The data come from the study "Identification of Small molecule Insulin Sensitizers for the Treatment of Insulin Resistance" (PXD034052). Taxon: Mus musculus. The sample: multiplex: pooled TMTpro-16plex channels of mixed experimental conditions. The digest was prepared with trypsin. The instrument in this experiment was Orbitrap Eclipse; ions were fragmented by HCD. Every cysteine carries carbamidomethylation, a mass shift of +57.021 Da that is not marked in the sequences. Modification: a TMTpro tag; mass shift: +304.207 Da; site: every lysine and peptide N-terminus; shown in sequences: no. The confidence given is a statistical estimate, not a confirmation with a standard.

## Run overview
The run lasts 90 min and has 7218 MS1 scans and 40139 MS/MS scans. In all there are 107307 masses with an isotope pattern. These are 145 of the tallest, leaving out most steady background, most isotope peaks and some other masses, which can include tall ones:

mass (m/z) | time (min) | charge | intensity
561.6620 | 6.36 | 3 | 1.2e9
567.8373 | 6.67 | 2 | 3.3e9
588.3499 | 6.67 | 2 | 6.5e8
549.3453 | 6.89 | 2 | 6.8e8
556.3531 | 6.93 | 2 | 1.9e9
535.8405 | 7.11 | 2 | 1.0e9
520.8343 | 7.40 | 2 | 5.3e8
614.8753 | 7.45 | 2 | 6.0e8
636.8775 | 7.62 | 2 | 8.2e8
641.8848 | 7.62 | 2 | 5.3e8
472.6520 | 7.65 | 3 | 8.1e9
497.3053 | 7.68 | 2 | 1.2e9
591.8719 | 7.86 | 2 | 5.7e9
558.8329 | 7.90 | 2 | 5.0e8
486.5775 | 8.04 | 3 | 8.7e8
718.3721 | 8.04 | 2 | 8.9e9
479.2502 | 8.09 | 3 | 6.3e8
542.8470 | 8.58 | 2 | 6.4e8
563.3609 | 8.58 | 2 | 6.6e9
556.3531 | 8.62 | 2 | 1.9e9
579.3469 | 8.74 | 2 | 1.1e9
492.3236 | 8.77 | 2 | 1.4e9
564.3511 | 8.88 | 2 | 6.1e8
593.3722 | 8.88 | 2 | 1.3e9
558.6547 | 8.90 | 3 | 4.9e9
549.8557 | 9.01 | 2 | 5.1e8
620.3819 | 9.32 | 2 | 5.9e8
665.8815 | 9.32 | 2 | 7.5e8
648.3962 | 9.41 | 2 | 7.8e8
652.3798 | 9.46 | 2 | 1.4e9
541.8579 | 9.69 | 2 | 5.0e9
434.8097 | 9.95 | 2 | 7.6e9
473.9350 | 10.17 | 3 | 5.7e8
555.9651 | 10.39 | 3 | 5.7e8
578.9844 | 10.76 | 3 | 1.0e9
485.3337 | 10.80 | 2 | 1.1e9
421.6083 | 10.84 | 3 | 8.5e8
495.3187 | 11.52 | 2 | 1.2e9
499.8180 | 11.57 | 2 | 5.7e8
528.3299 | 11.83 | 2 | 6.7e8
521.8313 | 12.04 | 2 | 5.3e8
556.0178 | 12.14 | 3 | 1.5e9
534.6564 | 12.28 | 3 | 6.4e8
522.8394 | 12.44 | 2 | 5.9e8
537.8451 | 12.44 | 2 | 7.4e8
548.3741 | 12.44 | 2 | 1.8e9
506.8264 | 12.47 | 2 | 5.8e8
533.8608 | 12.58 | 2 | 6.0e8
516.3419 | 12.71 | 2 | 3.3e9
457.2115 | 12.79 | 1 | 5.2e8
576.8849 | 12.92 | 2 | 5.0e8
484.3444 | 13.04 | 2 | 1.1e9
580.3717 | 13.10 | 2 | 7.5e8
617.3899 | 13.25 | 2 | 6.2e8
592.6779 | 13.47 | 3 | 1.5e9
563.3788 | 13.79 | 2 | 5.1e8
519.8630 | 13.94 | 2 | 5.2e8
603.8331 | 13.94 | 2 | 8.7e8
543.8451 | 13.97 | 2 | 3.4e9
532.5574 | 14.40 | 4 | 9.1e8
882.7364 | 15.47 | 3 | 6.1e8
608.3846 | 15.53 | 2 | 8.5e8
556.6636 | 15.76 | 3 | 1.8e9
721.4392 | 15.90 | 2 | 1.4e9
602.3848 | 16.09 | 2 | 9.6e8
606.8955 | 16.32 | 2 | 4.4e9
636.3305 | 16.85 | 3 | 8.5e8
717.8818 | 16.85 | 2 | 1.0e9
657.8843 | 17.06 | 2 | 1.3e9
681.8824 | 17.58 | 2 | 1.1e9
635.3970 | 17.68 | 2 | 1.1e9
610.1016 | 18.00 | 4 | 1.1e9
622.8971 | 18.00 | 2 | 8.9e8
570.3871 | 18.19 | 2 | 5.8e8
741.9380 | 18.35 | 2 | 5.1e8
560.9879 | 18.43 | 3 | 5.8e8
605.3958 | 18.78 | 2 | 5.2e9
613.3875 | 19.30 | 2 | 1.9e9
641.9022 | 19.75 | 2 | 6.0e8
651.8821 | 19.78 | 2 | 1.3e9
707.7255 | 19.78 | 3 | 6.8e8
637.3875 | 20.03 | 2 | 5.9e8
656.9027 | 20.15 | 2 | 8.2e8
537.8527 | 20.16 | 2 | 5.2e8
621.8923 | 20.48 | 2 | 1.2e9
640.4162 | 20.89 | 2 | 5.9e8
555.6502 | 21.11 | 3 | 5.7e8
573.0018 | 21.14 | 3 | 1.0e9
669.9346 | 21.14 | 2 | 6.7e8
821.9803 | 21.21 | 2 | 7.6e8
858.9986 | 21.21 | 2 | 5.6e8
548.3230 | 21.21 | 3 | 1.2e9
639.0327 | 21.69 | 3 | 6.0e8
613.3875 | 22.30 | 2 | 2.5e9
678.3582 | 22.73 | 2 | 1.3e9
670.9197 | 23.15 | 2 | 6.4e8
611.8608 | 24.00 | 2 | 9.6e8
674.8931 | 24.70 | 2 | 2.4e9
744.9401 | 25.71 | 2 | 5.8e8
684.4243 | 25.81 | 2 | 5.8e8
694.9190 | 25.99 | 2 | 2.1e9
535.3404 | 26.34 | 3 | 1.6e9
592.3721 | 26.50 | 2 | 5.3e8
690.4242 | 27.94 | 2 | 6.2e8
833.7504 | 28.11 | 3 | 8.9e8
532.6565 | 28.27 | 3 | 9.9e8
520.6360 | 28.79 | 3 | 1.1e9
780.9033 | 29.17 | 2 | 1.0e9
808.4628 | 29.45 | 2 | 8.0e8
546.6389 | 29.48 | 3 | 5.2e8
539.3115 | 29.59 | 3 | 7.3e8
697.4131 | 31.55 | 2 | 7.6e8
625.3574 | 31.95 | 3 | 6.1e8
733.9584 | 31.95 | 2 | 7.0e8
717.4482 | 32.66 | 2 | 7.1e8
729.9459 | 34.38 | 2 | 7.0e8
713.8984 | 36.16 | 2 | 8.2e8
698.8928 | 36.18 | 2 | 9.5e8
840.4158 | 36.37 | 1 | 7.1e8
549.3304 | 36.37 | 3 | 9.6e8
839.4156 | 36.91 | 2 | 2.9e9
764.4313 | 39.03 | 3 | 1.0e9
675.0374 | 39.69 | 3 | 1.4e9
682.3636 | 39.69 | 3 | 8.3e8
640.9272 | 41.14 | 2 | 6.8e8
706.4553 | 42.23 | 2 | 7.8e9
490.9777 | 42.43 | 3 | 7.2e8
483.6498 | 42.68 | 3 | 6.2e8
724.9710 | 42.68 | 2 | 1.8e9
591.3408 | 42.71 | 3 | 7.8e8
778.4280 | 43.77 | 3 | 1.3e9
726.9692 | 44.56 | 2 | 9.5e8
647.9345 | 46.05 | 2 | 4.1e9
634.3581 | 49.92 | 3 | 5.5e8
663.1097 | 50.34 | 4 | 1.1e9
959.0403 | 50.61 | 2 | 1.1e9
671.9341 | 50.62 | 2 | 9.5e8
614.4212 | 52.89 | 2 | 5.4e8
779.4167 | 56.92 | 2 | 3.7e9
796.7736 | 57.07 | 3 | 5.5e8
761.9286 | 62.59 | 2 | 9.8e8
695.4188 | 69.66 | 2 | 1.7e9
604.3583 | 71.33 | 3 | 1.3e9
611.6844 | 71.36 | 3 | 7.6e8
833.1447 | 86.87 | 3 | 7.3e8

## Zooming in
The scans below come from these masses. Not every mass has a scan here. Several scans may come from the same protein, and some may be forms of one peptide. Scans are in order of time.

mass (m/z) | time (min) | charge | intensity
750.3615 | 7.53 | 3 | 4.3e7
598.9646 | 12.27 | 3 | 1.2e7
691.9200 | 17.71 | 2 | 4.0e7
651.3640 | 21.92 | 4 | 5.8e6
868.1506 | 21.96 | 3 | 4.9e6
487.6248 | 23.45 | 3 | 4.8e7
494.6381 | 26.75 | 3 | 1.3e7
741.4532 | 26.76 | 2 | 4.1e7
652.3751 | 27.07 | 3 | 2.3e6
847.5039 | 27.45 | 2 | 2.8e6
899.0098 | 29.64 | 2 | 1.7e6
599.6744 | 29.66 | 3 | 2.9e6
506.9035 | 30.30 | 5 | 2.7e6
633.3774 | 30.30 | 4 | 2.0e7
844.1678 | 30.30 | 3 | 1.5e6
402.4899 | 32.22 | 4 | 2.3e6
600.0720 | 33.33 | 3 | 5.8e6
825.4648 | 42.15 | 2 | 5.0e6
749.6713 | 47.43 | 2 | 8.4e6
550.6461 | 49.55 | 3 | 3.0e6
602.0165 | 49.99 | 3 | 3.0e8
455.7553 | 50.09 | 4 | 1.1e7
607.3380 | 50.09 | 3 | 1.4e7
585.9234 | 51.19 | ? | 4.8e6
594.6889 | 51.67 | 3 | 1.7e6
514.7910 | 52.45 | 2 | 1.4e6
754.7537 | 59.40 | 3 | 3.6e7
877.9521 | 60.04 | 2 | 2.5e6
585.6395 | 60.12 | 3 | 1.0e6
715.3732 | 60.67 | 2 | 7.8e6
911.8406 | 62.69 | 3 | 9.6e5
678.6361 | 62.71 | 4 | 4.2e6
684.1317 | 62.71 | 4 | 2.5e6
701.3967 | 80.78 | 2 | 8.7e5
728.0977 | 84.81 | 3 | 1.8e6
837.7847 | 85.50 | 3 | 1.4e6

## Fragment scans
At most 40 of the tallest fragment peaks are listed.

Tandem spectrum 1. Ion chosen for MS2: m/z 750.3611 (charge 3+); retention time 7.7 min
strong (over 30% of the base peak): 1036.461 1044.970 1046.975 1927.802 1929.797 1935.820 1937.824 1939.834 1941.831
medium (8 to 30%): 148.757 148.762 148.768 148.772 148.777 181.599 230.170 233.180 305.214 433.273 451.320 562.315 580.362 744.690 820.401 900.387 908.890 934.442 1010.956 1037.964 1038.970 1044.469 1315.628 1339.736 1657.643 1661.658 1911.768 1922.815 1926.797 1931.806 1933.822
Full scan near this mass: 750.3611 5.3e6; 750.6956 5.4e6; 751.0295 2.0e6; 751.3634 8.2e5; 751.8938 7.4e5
Best hit: QEEENPAEETGEEK with a sodium ion in place of a proton (+21.982 Da) (unlocalised) [40%]
Source protein: Alpha-endosulfine (Ensa, P60840), if the peptide is right
Fragment ions:
m/z 934.442: b5
m/z 305.214: whole tag
m/z 433.273: b1
m/z 451.320: y1
m/z 820.401: b4
m/z 900.387: y13-17^2+
m/z 562.315: b2
m/z 580.362: y2
m/z 744.690: p-17^3+
m/z 1315.628: y9

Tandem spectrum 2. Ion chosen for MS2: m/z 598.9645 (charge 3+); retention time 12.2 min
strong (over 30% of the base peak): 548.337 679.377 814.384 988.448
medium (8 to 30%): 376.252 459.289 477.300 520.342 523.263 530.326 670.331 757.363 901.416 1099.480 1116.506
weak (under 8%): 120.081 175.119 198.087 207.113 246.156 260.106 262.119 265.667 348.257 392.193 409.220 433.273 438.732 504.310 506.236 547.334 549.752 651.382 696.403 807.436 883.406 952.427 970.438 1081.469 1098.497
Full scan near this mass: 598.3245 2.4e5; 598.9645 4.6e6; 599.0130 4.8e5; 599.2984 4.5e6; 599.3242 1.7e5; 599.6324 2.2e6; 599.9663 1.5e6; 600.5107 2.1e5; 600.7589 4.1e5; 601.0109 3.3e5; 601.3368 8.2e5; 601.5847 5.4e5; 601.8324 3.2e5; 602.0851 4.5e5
Best hit: ATAMQSSGSFNYAR [99%]
Source protein: Palladin (Palld, Q9ET54)
Fragment ions:
m/z 548.337: b3
m/z 988.448: y9
m/z 679.377: b4
m/z 814.384: y7
m/z 901.416: y8
m/z 477.300: b2
m/z 757.363: y6
m/z 670.331: y5
m/z 523.263: y4
m/z 530.326: b3-18
m/z 520.342: a3
m/z 376.252: b1
m/z 1116.506: y10
m/z 1099.480: y10-17
m/z 459.289: b2-18
m/z 175.119: y1
m/z 651.382: a4
m/z 807.436: b5
m/z 970.438: y9-18
m/z 409.220: y3
m/z 260.106: internal MQ
m/z 120.081: immonium F
m/z 246.156: y2
m/z 506.236: y4-17
m/z 1098.497: y10-18
m/z 549.752: y10-18^2+
m/z 883.406: y8-18
m/z 262.119: internal FN
m/z 348.257: a1
m/z 392.193: y3-17

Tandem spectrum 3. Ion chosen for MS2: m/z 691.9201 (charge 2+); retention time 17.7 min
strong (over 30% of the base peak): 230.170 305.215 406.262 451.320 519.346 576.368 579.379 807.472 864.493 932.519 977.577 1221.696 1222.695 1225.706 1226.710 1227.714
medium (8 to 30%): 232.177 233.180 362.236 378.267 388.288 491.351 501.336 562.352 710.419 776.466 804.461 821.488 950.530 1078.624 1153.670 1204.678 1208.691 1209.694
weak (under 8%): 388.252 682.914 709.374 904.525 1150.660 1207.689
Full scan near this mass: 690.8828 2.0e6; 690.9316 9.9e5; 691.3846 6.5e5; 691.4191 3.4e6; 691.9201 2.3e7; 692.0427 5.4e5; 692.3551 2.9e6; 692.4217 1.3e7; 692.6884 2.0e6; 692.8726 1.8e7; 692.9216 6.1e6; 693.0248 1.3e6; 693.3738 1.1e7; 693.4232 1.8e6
Best hit: TLGPMQK [99%]
Source protein: Eukaryotic translation initiation factor 3 subunit G (Eif3g, Q9Z1D1)
Fragment ions:
m/z 864.493: y5
m/z 406.262: b1
m/z 807.472: y4
m/z 451.320: y1
m/z 576.368: b3
m/z 519.346: b2
m/z 977.577: y6
m/z 305.215: whole tag
m/z 932.519: b6
m/z 579.379: y2
m/z 804.461: b5
m/z 378.267: a1
m/z 776.466: a5
m/z 491.351: a2
m/z 710.419: y3
m/z 501.336: b2-18
m/z 562.352: y2-17
m/z 904.525: a6
m/z 682.914: p-18^2+

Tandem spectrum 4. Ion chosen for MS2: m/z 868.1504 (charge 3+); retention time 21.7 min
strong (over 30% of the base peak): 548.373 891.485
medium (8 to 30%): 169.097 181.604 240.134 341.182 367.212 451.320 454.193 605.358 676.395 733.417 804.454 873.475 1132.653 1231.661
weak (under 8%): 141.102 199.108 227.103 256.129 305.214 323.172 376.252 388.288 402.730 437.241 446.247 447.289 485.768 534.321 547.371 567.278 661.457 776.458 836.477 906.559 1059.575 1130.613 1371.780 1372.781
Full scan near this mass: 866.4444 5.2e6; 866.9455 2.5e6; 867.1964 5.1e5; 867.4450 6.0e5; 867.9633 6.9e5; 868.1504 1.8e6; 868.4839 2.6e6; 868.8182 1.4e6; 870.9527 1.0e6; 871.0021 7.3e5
Best hit: AASAAGASPAATPAAPESGTIPK [99%]
Source protein: Alkyldihydroxyacetonephosphate synthase, peroxisomal (Agps, Q8C0I1)
Fragment ions:
m/z 548.373: y2
m/z 891.485: b8
m/z 804.454: b7
m/z 240.134: internal PAA
m/z 169.097: internal PA
m/z 605.358: b4
m/z 676.395: b5
m/z 733.417: b6
m/z 1132.653: y8
m/z 873.475: b8-18
m/z 1231.661: b12
m/z 341.182: internal PAAT
m/z 451.320: y1
m/z 1059.575: b10
m/z 661.457: y3
m/z 227.103: internal PE
m/z 1130.613: b11
m/z 141.102: internal PA-28
m/z 447.289: b2
m/z 1372.781: y11 isotope
m/z 534.321: b3
m/z 305.214: whole tag
m/z 906.559: y6
m/z 1371.780: y11
m/z 776.458: a7
m/z 376.252: b1
m/z 199.108: internal TP
m/z 256.129: internal ASP

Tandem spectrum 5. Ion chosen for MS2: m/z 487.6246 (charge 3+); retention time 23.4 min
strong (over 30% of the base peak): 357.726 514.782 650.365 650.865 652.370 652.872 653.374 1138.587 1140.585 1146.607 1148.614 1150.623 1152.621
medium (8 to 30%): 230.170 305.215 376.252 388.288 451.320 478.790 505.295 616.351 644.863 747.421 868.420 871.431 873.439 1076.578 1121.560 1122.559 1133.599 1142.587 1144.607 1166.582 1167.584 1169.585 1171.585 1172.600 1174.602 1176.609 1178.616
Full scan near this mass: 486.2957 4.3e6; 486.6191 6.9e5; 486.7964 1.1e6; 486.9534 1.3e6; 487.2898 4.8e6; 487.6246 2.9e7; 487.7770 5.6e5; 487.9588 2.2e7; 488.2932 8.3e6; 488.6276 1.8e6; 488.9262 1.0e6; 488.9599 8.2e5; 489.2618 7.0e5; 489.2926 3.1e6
Best hit: unidentified

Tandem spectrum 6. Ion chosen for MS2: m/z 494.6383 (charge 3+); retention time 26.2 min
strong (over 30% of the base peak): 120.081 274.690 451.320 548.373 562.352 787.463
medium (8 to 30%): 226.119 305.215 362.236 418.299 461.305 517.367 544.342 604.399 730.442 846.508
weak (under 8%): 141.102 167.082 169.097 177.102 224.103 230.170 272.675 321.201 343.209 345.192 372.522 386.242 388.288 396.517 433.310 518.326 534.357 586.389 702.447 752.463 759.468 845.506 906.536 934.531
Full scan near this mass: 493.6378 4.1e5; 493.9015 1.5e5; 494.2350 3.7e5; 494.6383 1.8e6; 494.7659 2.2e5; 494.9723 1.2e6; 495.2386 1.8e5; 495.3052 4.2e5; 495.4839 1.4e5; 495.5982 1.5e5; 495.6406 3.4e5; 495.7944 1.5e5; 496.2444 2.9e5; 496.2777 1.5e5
Best hit: GVTPAGFPK [99%]
Source protein: Palladin (Palld, Q9ET54)
Fragment ions:
m/z 548.373: y2
m/z 562.352: b3
m/z 120.081: immonium F
m/z 787.463: b6
m/z 451.320: y1
m/z 274.690: y2^2+
m/z 461.305: b2
m/z 544.342: b3-18
m/z 730.442: b5
m/z 226.119: internal PAG
m/z 305.215: whole tag
m/z 362.236: b1
m/z 906.536: a7
m/z 433.310: a2
m/z 169.097: internal PA
m/z 702.447: a5
m/z 534.357: a3
m/z 934.531: b7
m/z 141.102: internal PA-28
m/z 752.463: y4
m/z 759.468: a6

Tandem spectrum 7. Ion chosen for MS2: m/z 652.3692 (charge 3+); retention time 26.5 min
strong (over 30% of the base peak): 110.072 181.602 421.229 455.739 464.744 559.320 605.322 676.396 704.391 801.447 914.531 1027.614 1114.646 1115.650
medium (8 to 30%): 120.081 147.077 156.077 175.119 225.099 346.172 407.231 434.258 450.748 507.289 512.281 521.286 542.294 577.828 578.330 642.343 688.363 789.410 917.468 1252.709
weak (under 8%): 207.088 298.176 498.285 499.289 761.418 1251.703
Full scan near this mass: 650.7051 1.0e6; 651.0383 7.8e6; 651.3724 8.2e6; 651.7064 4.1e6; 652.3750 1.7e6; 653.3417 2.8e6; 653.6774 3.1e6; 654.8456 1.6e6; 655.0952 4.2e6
Best hit: ENGVHSLIIEPVTSR [99%]
Source protein: Palladin (Palld, Q9ET54)
Fragment ions:
m/z 704.391: b4
m/z 559.320: y5
m/z 110.072: immonium H
m/z 801.447: y7
m/z 464.744: b6^2+
m/z 605.322: b3
m/z 914.531: y8
m/z 455.739: b6-18^2+
m/z 421.229: b5^2+
m/z 1115.650: y10 isotope
m/z 1114.646: y10
m/z 676.396: a4
m/z 1027.614: y9
m/z 512.281: b7-18^2+
m/z 688.363: y6
m/z 521.286: b7^2+
m/z 542.294: y5-17
m/z 225.099: internal HS
m/z 578.330: b8^2+ isotope
m/z 434.258: b1
m/z 175.119: y1
m/z 577.828: b8^2+
m/z 346.172: y3-17
m/z 298.176: internal PVT
m/z 1251.703: y11
m/z 761.418: y14^2+
m/z 207.088: internal HS-18

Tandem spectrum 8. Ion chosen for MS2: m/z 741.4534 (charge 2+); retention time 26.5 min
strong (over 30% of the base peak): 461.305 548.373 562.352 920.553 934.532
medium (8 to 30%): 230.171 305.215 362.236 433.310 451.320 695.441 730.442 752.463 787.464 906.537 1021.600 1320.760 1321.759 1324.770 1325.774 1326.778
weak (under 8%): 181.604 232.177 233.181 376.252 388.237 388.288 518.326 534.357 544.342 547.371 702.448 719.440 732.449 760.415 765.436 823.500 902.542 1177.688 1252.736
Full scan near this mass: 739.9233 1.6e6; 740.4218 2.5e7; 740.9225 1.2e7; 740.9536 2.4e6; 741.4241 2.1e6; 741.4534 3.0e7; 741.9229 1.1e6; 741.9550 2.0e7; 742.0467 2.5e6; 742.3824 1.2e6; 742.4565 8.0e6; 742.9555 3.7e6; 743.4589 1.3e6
The same neutral mass as scan 6, at another charge and at about the same time. Shared peaks include that scan's b2, b3, b5, b6, b7, y1, y2 and y4.
Best hit: GVTPAGFPK [99%]
Source protein: Palladin (Palld, Q9ET54)
Fragment ions:
m/z 548.373: y2
m/z 562.352: b3
m/z 920.553: y6
m/z 934.532: b7
m/z 461.305: b2
m/z 752.463: y4
m/z 362.236: b1
m/z 787.464: b6
m/z 906.537: a7
m/z 730.442: b5
m/z 433.310: a2
m/z 305.215: whole tag
m/z 1021.600: y7
m/z 451.320: y1
m/z 695.441: y3
m/z 823.500: y5
m/z 534.357: a3
m/z 544.342: b3-18
m/z 702.448: a5
m/z 732.449: p-18^2+

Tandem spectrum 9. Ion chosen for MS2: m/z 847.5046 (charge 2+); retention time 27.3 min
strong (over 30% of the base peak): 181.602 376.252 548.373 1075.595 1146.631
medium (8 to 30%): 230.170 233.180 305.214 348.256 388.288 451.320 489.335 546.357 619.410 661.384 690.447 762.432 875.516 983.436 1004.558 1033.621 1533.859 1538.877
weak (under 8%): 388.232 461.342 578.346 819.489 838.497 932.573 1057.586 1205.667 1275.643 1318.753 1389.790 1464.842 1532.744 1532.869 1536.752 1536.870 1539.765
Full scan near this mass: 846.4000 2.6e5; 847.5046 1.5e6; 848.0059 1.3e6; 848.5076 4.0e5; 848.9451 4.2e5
Best hit: AIGDTLEAAPK [99%]
Source protein: Ubiquitin carboxyl-terminal hydrolase 1 (Usp1, Q8BJQ2)
Fragment ions:
m/z 548.373: y2
m/z 1146.631: b9
m/z 1075.595: b8
m/z 376.252: b1
m/z 1004.558: b7
m/z 661.384: b4
m/z 619.410: y3
m/z 489.335: b2
m/z 875.516: b6
m/z 762.432: b5
m/z 690.447: y4
m/z 305.214: whole tag
m/z 451.320: y1
m/z 546.357: b3
m/z 1033.621: y7
m/z 348.256: a1
m/z 1318.753: y10
m/z 932.573: y6
m/z 1205.667: y9
m/z 819.489: y5
m/z 461.342: a2
m/z 1057.586: b8-18
m/z 838.497: p-18^2+

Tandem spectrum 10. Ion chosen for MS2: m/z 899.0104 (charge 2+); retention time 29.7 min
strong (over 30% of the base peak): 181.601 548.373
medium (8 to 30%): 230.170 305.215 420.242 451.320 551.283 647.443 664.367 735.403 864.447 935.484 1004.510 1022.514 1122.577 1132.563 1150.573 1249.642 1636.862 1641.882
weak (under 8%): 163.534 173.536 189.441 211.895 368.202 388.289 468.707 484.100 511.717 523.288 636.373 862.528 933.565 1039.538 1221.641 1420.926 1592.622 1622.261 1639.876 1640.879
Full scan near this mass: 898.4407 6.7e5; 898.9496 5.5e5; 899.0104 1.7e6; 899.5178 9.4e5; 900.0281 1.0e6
Best hit: DMIAEASQVPK [99%]
Source protein: Large ribosomal subunit protein mL62 (Mrpl58, Q8R035)
Fragment ions:
m/z 548.373: y2
m/z 1150.573: b8
m/z 935.484: b6
m/z 664.367: b3
m/z 1249.642: b9
m/z 864.447: b5
m/z 551.283: b2
m/z 451.320: y1
m/z 420.242: b1
m/z 1022.514: b7
m/z 1122.577: a8
m/z 735.403: b4
m/z 305.215: whole tag
m/z 647.443: y3
m/z 1132.563: b8-18
m/z 1004.510: b7-18
m/z 862.528: y5
m/z 636.373: a3
m/z 933.565: y6
m/z 523.288: a2
m/z 1221.641: a9

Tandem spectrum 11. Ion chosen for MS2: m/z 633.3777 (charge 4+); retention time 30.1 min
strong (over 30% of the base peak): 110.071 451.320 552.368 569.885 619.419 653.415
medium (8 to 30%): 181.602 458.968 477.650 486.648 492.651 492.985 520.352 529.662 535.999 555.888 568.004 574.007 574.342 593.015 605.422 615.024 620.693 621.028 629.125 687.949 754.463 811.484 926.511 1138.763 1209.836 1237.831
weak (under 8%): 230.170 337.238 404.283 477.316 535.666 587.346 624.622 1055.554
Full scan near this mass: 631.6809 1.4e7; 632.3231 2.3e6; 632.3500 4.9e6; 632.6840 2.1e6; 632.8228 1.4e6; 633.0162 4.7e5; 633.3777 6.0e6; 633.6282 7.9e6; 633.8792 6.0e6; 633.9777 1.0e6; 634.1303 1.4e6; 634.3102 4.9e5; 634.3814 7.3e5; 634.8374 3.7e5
Best hit: VLRPGLVVVHTEDGTTTK [99%]
Source protein: ATP synthase F(1) complex subunit delta, mitochondrial (Atp5f1d, Q9D3D9)
Fragment ions:
m/z 619.419: b9^2+
m/z 552.368: y2
m/z 569.885: b8^2+
m/z 451.320: y1
m/z 110.071: immonium H
m/z 653.415: y3
m/z 574.342: b13^3+ isotope
m/z 687.949: b10^2+
m/z 811.484: y5
m/z 926.511: y6
m/z 574.007: b13^3+
m/z 458.968: b10^3+
m/z 593.015: b14^3+
m/z 492.985: b11^3+ isotope
m/z 1237.831: b9
m/z 520.352: b7^2+
m/z 629.125: p-17^4+
m/z 492.651: b11^3+
m/z 754.463: y4
m/z 1209.836: a9
m/z 1138.763: b8
m/z 535.999: b12^3+ isotope
m/z 337.238: b3^2+
m/z 404.283: b1
m/z 535.666: b12^3+
m/z 1055.554: y7

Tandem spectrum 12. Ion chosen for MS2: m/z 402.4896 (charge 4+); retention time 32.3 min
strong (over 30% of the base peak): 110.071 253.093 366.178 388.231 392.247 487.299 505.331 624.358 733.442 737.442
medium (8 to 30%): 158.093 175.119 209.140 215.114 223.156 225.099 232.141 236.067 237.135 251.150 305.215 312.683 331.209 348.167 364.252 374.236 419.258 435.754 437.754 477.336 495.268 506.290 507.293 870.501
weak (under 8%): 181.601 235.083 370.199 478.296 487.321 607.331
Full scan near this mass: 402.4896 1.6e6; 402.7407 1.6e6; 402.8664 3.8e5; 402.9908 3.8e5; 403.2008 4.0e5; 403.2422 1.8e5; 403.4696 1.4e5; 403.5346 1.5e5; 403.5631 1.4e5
Best hit: SLLDHLHVGVGR [99%]
Source protein: Metal cation symporter ZIP14 (Slc39a14, Q75N73)
Fragment ions:
m/z 392.247: b1
m/z 388.231: y4
m/z 624.358: y6
m/z 110.071: immonium H
m/z 253.093: internal DH
m/z 505.331: b2
m/z 733.442: b4
m/z 487.299: y5
m/z 737.442: y7
m/z 366.178: internal LDH
m/z 251.150: internal HL
m/z 305.215: whole tag
m/z 364.252: a1
m/z 435.754: b5^2+
m/z 175.119: y1
m/z 477.336: a2
m/z 215.114: y2-17
m/z 223.156: internal HL-28
m/z 870.501: b5
m/z 225.099: internal DH-28
m/z 158.093: y1-17
m/z 232.141: y2
m/z 331.209: y3
m/z 437.754: y8^2+
m/z 312.683: y6^2+
m/z 237.135: internal HV
m/z 495.268: y9^2+
m/z 209.140: internal HV-28
m/z 487.321: b2-18
m/z 607.331: y6-17

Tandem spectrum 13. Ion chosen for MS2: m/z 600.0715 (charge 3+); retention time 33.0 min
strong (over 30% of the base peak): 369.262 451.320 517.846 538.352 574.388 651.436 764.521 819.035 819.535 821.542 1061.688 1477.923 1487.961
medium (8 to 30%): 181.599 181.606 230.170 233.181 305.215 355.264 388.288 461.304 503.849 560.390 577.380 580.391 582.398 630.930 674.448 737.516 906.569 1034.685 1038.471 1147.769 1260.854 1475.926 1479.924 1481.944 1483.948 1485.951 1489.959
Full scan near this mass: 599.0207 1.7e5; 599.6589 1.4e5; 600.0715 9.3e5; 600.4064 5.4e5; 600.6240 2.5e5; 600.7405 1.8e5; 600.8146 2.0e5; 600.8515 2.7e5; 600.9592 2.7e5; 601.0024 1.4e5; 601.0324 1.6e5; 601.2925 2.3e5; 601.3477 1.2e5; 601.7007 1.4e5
Best hit: KPSIILSK [99%]
Source protein: mRNA-decapping enzyme 1A (Dcp1a, Q91YD3)
Fragment ions:
m/z 1061.688: y7
m/z 574.388: b5^2+
m/z 538.352: y2
m/z 651.436: y3
m/z 369.262: b1^2+
m/z 517.846: b4^2+
m/z 451.320: y1
m/z 764.521: y4
m/z 305.215: whole tag
m/z 737.516: b1
m/z 461.304: b3^2+
m/z 630.930: b6^2+
m/z 674.448: b7^2+
m/z 1034.685: b4
m/z 1260.854: b6
m/z 1147.769: b5

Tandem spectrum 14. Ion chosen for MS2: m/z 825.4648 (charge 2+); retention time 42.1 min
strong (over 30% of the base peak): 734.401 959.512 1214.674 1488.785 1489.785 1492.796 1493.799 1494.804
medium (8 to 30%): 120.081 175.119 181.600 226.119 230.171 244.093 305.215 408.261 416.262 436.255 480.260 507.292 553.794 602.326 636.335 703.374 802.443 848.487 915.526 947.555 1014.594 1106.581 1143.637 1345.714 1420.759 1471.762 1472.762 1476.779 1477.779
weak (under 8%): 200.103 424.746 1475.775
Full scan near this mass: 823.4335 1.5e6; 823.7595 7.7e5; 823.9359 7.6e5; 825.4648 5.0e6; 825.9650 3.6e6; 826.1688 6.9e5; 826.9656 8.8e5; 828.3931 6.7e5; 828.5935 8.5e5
Best hit: MAEVLVTGEQLR [99%]
Source protein: DEP domain-containing mTOR-interacting protein (Deptor, Q570Y9)
Fragment ions:
m/z 1214.674: y11
m/z 848.487: b5
m/z 636.335: b3
m/z 1014.594: y9
m/z 436.255: b1
m/z 175.119: y1
m/z 1143.637: y10
m/z 915.526: y8
m/z 305.215: whole tag
m/z 947.555: b6
m/z 416.262: y3
m/z 703.374: y6
m/z 507.292: b2
m/z 408.261: a1
m/z 602.326: y5
m/z 802.443: y7

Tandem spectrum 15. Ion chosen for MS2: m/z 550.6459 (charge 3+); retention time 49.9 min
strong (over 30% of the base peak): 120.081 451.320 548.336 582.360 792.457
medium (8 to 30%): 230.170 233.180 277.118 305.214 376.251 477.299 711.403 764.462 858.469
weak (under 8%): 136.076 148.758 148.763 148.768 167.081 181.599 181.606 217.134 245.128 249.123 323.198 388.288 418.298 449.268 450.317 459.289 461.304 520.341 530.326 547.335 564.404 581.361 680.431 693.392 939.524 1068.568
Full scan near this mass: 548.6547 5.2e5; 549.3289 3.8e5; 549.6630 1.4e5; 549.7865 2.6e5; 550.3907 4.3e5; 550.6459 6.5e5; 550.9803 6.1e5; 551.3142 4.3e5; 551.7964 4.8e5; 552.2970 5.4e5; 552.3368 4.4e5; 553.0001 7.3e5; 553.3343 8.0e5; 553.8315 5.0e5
Best hit: ATAPFFEMK [99%]
Source protein: Palladin (Palld, Q9ET54)
Fragment ions:
m/z 451.320: y1
m/z 548.336: b3
m/z 792.457: b5
m/z 120.081: immonium F
m/z 582.360: y2
m/z 711.403: y3
m/z 477.299: b2
m/z 305.214: whole tag
m/z 764.462: a5
m/z 858.469: y4
m/z 277.118: internal FE
m/z 376.251: b1
m/z 217.134: internal PF-28
m/z 530.326: b3-18
m/z 693.392: y3-18
m/z 249.123: internal FE-28
m/z 245.128: internal PF
m/z 520.341: a3
m/z 459.289: b2-18
m/z 939.524: b6
m/z 1068.568: b7

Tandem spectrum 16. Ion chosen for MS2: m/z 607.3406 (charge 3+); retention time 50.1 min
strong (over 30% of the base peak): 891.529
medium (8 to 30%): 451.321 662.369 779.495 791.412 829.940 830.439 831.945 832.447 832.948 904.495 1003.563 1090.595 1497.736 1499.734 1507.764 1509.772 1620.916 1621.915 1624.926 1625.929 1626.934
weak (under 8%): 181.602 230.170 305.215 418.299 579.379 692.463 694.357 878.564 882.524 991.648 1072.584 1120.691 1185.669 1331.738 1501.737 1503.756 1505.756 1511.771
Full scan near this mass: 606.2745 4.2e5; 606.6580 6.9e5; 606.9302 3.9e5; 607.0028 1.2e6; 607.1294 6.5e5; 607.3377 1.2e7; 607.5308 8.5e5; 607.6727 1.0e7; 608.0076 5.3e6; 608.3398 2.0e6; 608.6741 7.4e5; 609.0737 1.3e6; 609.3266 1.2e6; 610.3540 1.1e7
Best hit: LEDELVSLQK, carrying a potassium ion in place of a proton (+37.956 Da) at an undetermined site [90%]
Source protein: Tropomyosin 1, alpha (Tpm1, F8WID5)
Fragment ions:
m/z 779.495: y4
m/z 662.369: b3
m/z 451.321: y1
m/z 579.379: y2
m/z 305.215: whole tag
m/z 418.299: b1
m/z 692.463: y3
m/z 878.564: y5
m/z 991.648: y6

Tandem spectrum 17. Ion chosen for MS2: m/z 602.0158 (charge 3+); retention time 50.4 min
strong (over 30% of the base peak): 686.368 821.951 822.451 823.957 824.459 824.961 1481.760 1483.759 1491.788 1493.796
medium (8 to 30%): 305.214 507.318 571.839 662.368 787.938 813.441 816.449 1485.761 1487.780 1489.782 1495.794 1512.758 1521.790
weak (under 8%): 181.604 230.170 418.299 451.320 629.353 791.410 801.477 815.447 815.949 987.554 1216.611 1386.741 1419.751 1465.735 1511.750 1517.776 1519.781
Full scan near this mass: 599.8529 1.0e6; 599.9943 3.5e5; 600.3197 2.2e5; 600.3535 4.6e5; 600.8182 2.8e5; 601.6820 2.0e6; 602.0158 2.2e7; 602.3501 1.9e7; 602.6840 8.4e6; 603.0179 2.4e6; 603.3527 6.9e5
Best hit: unidentified

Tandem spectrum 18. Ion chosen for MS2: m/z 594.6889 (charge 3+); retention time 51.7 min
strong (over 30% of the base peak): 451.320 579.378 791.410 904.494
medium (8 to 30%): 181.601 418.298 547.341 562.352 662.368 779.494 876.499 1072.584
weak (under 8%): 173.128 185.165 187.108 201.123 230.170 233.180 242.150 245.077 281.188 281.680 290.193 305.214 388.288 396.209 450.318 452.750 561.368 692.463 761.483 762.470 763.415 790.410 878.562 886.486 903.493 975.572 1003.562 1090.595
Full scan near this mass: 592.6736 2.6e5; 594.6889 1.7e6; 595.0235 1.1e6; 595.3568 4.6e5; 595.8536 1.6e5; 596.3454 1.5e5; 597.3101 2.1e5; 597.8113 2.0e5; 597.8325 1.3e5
Relative to scan 16, the neutral mass is about 37.96 Da lighter. The peaks in common include that scan's b1, b3, y1, y2, y3, y4 and y5.
Best hit: LEDELVSLQK [99%]
Source protein: Tropomyosin 1, alpha (Tpm1, F8WID5)
Fragment ions:
m/z 791.410: b4
m/z 904.494: b5
m/z 451.320: y1
m/z 579.378: y2
m/z 662.368: b3
m/z 779.494: y4
m/z 1072.584: b7-18
m/z 562.352: y2-17
m/z 418.298: b1
m/z 547.341: b2
m/z 876.499: a5
m/z 173.128: internal SL-28
m/z 692.463: y3
m/z 1003.562: b6
m/z 763.415: a4
m/z 281.680: y2-17^2+
m/z 305.214: whole tag
m/z 561.368: y2-18
m/z 878.562: y5
m/z 1090.595: b7
m/z 762.470: y4-17
m/z 201.123: internal SL
m/z 245.077: internal ED
m/z 886.486: b5-18
m/z 290.193: y2^2+
m/z 187.108: internal VS
m/z 242.150: internal LQ
m/z 761.483: y4-18
m/z 975.572: a6

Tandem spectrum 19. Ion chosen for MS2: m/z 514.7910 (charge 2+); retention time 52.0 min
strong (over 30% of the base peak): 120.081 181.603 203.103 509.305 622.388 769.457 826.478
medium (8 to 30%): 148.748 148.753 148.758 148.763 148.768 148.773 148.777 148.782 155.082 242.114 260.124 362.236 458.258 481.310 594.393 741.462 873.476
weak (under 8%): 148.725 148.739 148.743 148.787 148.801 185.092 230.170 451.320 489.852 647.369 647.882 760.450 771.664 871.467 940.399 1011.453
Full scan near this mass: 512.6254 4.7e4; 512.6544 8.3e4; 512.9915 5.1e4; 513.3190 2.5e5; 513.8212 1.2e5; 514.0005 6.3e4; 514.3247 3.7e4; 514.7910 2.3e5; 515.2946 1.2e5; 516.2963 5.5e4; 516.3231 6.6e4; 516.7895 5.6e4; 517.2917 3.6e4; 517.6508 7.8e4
Best hit: GFLFGPS [95%]
Source protein: Adenine phosphoribosyltransferase (Aprt, P08030)
Fragment ions:
m/z 622.388: b3
m/z 509.305: b2
m/z 203.103: y2
m/z 769.457: b4
m/z 826.478: b5
m/z 120.081: immonium F
m/z 594.393: a3
m/z 242.114: y3-18
m/z 481.310: a2
m/z 155.082: internal GP
m/z 741.462: a4
m/z 260.124: y3
m/z 362.236: b1
m/z 185.092: y2-18

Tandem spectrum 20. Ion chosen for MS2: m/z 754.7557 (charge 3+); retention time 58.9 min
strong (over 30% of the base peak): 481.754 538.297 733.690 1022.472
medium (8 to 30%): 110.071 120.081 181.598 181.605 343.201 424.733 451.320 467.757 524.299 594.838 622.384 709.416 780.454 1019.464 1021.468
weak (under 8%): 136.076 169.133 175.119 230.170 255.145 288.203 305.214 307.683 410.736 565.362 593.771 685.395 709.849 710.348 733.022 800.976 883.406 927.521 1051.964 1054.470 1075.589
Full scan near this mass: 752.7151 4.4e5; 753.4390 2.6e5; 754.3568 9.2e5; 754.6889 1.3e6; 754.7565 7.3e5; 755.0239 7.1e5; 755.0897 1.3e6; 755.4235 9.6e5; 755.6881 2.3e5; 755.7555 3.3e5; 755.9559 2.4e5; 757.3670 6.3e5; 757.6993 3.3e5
Best hit: THAAYNLLFFASGGGK [99%]
Source protein: BOS complex subunit NCLN (Ncln, Q8VCM8)
Fragment ions:
m/z 481.754: b6^2+
m/z 538.297: b7^2+
m/z 343.201: b4^2+
m/z 709.416: y5
m/z 594.838: b8^2+
m/z 451.320: y1
m/z 424.733: b5^2+
m/z 110.071: immonium H
m/z 780.454: y6
m/z 622.384: y4
m/z 120.081: immonium F
m/z 305.214: whole tag
m/z 927.521: y7
m/z 307.683: b3^2+
m/z 685.395: b4
m/z 565.362: y3
m/z 1075.589: b7
m/z 136.076: immonium Y

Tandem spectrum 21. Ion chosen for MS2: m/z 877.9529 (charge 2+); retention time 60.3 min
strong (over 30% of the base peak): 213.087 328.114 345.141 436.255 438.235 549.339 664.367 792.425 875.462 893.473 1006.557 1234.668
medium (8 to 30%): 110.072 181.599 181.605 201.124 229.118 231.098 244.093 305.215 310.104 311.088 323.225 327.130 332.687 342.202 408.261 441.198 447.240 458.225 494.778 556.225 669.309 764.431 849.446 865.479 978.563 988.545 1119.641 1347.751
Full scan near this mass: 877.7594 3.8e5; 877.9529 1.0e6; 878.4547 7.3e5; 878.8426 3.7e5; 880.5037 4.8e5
Best hit: MLDQTLLELNNM[Oxidation] [99%]
Source protein: Tropomyosin 1, alpha (Tpm1, F8WID5)
Fragment ions:
m/z 893.473: b5
m/z 664.367: b3
m/z 792.425: b4
m/z 875.462: b5-18
m/z 1006.557: b6
m/z 436.255: b1
m/z 549.339: b2
m/z 345.141: internal DQT
m/z 988.545: b6-18
m/z 1119.641: b7
m/z 408.261: a1
m/z 327.130: internal DQT-18
m/z 865.479: a5
m/z 458.225: internal LDQT
m/z 229.118: internal LD
m/z 305.215: whole tag
m/z 978.563: a6
m/z 201.124: internal LD-28
m/z 764.431: a4
m/z 244.093: internal DQ

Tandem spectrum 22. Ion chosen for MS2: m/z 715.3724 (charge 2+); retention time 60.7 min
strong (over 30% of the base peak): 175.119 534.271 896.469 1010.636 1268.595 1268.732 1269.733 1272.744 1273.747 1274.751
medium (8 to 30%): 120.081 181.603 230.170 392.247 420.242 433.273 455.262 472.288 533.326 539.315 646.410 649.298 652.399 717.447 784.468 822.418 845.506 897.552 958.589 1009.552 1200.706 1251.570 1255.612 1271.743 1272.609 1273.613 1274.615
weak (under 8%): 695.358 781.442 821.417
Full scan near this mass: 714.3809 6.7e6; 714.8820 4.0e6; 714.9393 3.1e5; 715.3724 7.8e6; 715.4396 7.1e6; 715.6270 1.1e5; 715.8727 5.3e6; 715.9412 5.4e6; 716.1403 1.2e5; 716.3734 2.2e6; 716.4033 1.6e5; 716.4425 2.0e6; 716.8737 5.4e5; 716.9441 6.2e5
Best hit: SFLEDLMDR [99%]
Source protein: Metal cation symporter ZIP14 (Slc39a14, Q75N73)
Fragment ions:
m/z 534.271: y4
m/z 175.119: y1
m/z 896.469: b5
m/z 649.298: y5
m/z 120.081: immonium F
m/z 1009.552: b6
m/z 652.399: b3
m/z 392.247: b1
m/z 1255.612: b8
m/z 539.315: b2
m/z 781.442: b4

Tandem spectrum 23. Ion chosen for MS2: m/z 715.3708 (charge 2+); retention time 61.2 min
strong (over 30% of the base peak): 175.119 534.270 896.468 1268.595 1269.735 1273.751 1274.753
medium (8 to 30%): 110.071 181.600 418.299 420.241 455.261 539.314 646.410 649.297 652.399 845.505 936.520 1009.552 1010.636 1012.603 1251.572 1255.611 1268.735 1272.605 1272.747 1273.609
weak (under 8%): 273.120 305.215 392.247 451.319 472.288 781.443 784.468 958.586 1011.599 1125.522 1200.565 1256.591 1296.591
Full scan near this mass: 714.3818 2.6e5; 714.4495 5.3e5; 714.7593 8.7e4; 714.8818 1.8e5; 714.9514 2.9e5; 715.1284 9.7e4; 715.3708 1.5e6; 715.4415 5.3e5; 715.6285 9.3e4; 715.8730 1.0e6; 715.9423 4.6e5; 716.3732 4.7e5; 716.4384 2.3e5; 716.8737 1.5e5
The same precursor as scan 22 and at about the same time. Shared peaks include that scan's b3, b4, b5, b6, b8, y1, y4 and y5.
Best hit: SFLEDLMDR [99%]
Source protein: Metal cation symporter ZIP14 (Slc39a14, Q75N73)
Fragment ions:
m/z 534.270: y4
m/z 175.119: y1
m/z 896.468: b5
m/z 649.297: y5
m/z 1255.611: b8
m/z 1009.552: b6
m/z 539.314: b2
m/z 652.399: b3
m/z 273.120: y2-17
m/z 305.215: whole tag
m/z 392.247: b1
m/z 781.443: b4

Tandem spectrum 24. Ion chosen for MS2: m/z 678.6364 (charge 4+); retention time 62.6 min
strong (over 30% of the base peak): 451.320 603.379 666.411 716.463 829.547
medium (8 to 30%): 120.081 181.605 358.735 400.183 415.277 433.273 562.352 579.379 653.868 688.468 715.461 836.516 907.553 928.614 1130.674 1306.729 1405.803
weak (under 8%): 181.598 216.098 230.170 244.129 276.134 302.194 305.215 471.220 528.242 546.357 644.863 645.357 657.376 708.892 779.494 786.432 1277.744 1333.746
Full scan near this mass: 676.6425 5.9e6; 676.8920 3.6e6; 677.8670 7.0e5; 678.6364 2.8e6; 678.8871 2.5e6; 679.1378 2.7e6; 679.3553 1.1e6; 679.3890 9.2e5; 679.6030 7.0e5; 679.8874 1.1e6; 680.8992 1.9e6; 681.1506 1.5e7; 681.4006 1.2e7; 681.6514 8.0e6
Best hit: QLGIIVSDFQPSSQAGLSQK [99%]
Source protein: Mediator of RNA polymerase II transcription subunit 10 (Med10, Q9CXU0)
Fragment ions:
m/z 716.463: b4
m/z 603.379: b3
m/z 451.320: y1
m/z 829.547: b5
m/z 666.411: y3
m/z 836.516: y5
m/z 579.379: y2
m/z 120.081: immonium F
m/z 928.614: b6
m/z 433.273: b1
m/z 653.868: y10^2+
m/z 907.553: y6
m/z 688.468: a4
m/z 1405.803: b10
m/z 400.183: internal QPSS
m/z 1130.674: b8
m/z 562.352: y2-17
m/z 1306.729: y10
m/z 546.357: b2
m/z 276.134: internal FQ
m/z 216.098: internal SQ
m/z 305.215: whole tag
m/z 708.892: y11-18^2+
m/z 645.357: y10-17^2+
m/z 528.242: internal PSSQAG
m/z 779.494: y4
m/z 1277.744: b9
m/z 471.220: internal PSSQA
m/z 644.863: y10-18^2+

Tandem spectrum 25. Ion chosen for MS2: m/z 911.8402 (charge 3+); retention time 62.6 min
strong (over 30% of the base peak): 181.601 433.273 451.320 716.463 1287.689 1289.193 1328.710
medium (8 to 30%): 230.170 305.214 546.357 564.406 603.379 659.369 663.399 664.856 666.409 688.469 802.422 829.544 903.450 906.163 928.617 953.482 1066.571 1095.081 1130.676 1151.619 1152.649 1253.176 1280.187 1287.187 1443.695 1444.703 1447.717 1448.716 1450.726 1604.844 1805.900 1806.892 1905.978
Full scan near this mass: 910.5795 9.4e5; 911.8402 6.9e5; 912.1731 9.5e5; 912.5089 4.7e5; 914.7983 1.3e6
Best hit: unknown

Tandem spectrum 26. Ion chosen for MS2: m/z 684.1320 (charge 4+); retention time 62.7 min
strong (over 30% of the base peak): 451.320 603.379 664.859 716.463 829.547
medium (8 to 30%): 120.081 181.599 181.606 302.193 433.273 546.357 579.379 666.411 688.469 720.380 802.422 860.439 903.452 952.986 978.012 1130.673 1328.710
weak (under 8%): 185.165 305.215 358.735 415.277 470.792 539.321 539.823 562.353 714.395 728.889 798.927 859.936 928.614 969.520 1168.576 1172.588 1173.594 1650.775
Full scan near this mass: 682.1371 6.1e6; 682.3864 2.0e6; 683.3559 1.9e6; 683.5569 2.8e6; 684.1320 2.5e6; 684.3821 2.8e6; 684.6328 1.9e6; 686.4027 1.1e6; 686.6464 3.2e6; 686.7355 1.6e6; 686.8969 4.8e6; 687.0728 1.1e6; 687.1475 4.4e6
Best hit: unassigned

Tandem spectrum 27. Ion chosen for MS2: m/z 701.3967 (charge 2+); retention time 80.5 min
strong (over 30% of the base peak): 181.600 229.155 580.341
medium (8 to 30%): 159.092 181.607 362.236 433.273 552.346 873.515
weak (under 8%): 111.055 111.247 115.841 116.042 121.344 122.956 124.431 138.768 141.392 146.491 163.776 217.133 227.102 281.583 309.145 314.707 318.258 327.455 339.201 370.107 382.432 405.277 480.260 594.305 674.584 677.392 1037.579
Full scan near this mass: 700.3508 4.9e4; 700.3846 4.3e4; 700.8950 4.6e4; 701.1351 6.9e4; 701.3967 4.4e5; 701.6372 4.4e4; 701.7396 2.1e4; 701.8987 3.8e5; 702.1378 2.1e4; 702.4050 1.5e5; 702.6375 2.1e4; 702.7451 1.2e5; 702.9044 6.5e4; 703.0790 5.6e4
Best hit: GAFPPVWNPL [99%]
Source protein: Amine oxidase [flavin-containing] A (Maoa, Q64133)
Fragment ions:
m/z 580.341: b3
m/z 229.155: y2
m/z 433.273: b2
m/z 159.092: immonium W
m/z 873.515: b6
m/z 552.346: a3
m/z 362.236: b1
m/z 677.392: b4
m/z 405.277: a2
m/z 594.305: internal PPVWN
m/z 480.260: internal PPVW

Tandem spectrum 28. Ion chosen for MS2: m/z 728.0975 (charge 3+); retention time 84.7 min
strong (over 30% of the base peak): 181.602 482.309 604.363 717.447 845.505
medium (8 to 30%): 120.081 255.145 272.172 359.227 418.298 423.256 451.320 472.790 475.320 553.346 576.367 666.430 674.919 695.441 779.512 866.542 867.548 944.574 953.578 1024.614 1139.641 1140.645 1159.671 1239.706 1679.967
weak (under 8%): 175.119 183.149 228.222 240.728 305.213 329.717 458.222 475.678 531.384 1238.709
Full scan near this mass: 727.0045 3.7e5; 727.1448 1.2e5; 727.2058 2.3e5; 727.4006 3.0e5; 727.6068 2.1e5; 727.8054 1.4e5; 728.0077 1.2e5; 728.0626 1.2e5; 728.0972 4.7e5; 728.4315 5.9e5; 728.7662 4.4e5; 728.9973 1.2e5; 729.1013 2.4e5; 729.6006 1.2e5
Best hit: LGEIQVVDASSLLAPLPR [99%]
Source protein: Cytosolic endo-beta-N-acetylglucosaminidase (Engase, Q8BX80)
Fragment ions:
m/z 604.363: b3
m/z 845.505: b5
m/z 717.447: b4
m/z 482.309: y4
m/z 666.430: y6
m/z 553.346: y5
m/z 255.145: y2-17
m/z 953.578: y9
m/z 944.574: b6
m/z 418.298: b1
m/z 867.548: y8 isotope
m/z 1140.645: y11 isotope
m/z 866.542: y8
m/z 272.172: y2
m/z 1139.641: y11
m/z 1239.706: y12 isotope
m/z 475.320: b2
m/z 576.367: a3
m/z 779.512: y7
m/z 1024.614: y10
m/z 1238.709: y12
m/z 305.213: whole tag
m/z 175.119: y1

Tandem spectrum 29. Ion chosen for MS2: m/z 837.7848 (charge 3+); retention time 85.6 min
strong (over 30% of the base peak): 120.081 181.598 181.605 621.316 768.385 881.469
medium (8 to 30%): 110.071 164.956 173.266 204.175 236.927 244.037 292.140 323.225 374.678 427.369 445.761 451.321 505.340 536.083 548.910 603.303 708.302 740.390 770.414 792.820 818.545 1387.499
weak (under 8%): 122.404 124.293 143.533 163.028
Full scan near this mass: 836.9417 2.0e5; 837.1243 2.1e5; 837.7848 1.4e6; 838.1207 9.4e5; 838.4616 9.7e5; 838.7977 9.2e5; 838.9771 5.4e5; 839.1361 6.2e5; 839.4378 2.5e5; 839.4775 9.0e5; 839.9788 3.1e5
Best hit: unassigned

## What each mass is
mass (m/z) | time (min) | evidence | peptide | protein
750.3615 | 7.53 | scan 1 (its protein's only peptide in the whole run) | QEEENPAEETGEEK with a sodium ion in place of a proton (+21.982 Da); the site is not settled (only a guess) | Ensa, if the peptide is right (rests on one peptide)
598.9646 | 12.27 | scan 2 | ATAMQSSGSFNYAR | Palld
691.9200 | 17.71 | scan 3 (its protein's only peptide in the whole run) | TLGPMQK | Eif3g (rests on one peptide)
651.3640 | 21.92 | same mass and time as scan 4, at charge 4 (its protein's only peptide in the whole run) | AASAAGASPAATPAAPESGTIPK | Agps (rests on one peptide)
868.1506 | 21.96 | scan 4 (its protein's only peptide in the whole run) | AASAAGASPAATPAAPESGTIPK | Agps (rests on one peptide)
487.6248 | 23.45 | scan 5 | unassigned | -
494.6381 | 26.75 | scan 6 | GVTPAGFPK | Palld
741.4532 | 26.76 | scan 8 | GVTPAGFPK | Palld
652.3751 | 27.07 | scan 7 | ENGVHSLIIEPVTSR | Palld
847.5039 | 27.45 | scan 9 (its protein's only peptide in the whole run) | AIGDTLEAAPK | Usp1 (rests on one peptide)
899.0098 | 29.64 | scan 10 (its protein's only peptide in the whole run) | DMIAEASQVPK | Mrpl58 (rests on one peptide)
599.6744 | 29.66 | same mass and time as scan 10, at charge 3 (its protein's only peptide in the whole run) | DMIAEASQVPK | Mrpl58 (rests on one peptide)
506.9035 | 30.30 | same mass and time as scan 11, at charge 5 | VLRPGLVVVHTEDGTTTK | Atp5f1d
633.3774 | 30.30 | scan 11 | VLRPGLVVVHTEDGTTTK | Atp5f1d
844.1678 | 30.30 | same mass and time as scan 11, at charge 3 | VLRPGLVVVHTEDGTTTK | Atp5f1d
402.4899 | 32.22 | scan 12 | SLLDHLHVGVGR | Slc39a14
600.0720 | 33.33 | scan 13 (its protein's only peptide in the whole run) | KPSIILSK | Dcp1a (rests on one peptide)
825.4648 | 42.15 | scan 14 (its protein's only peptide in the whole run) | MAEVLVTGEQLR | Deptor (rests on one peptide)
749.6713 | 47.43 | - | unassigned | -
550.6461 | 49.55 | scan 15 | ATAPFFEMK | Palld
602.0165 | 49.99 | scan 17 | unassigned | -
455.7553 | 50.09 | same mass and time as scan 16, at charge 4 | LEDELVSLQK + a potassium ion in place of a proton (+37.956 Da) (site open) | Tpm1
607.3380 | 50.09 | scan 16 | LEDELVSLQK + a potassium ion in place of a proton (+37.956 Da) (site open) | Tpm1
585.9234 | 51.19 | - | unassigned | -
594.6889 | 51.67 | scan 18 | LEDELVSLQK | Tpm1
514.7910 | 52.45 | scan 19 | GFLFGPS | Aprt
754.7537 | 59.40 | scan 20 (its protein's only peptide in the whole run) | THAAYNLLFFASGGGK | Ncln (rests on one peptide)
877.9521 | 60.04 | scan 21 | MLDQTLLELNNM[Oxidation] | Tpm1
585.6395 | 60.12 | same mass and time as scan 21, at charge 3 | MLDQTLLELNNM[Oxidation] | Tpm1
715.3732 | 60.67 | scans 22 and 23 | SFLEDLMDR | Slc39a14
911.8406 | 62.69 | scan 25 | unassigned | -
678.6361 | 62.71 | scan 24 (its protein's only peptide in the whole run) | QLGIIVSDFQPSSQAGLSQK | Med10 (rests on one peptide)
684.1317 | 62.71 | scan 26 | unassigned | -
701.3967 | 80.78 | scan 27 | GAFPPVWNPL | Maoa
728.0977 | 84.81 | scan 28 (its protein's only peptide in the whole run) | LGEIQVVDASSLLAPLPR | Engase (rests on one peptide)
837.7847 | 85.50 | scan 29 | unassigned | -

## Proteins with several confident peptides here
- Scans 2, 6, 7, 8 and 15: 4 peptides of Palladin (Palld, Q9ET54). These scans cover residues 736-749, 883-891, 1023-1031 and 1212-1226 of its 1408 residues.
- Scans 12, 22 and 23: 2 peptides of Metal cation symporter ZIP14 (Slc39a14, Q75N73). These scans cover residues 40-48 and 62-73 of its 489 residues.
- Scans 16, 18 and 21: 2 peptides of Tropomyosin 1, alpha (Tpm1, F8WID5). These scans cover residues 81-90 and 315-326 of its 326 residues.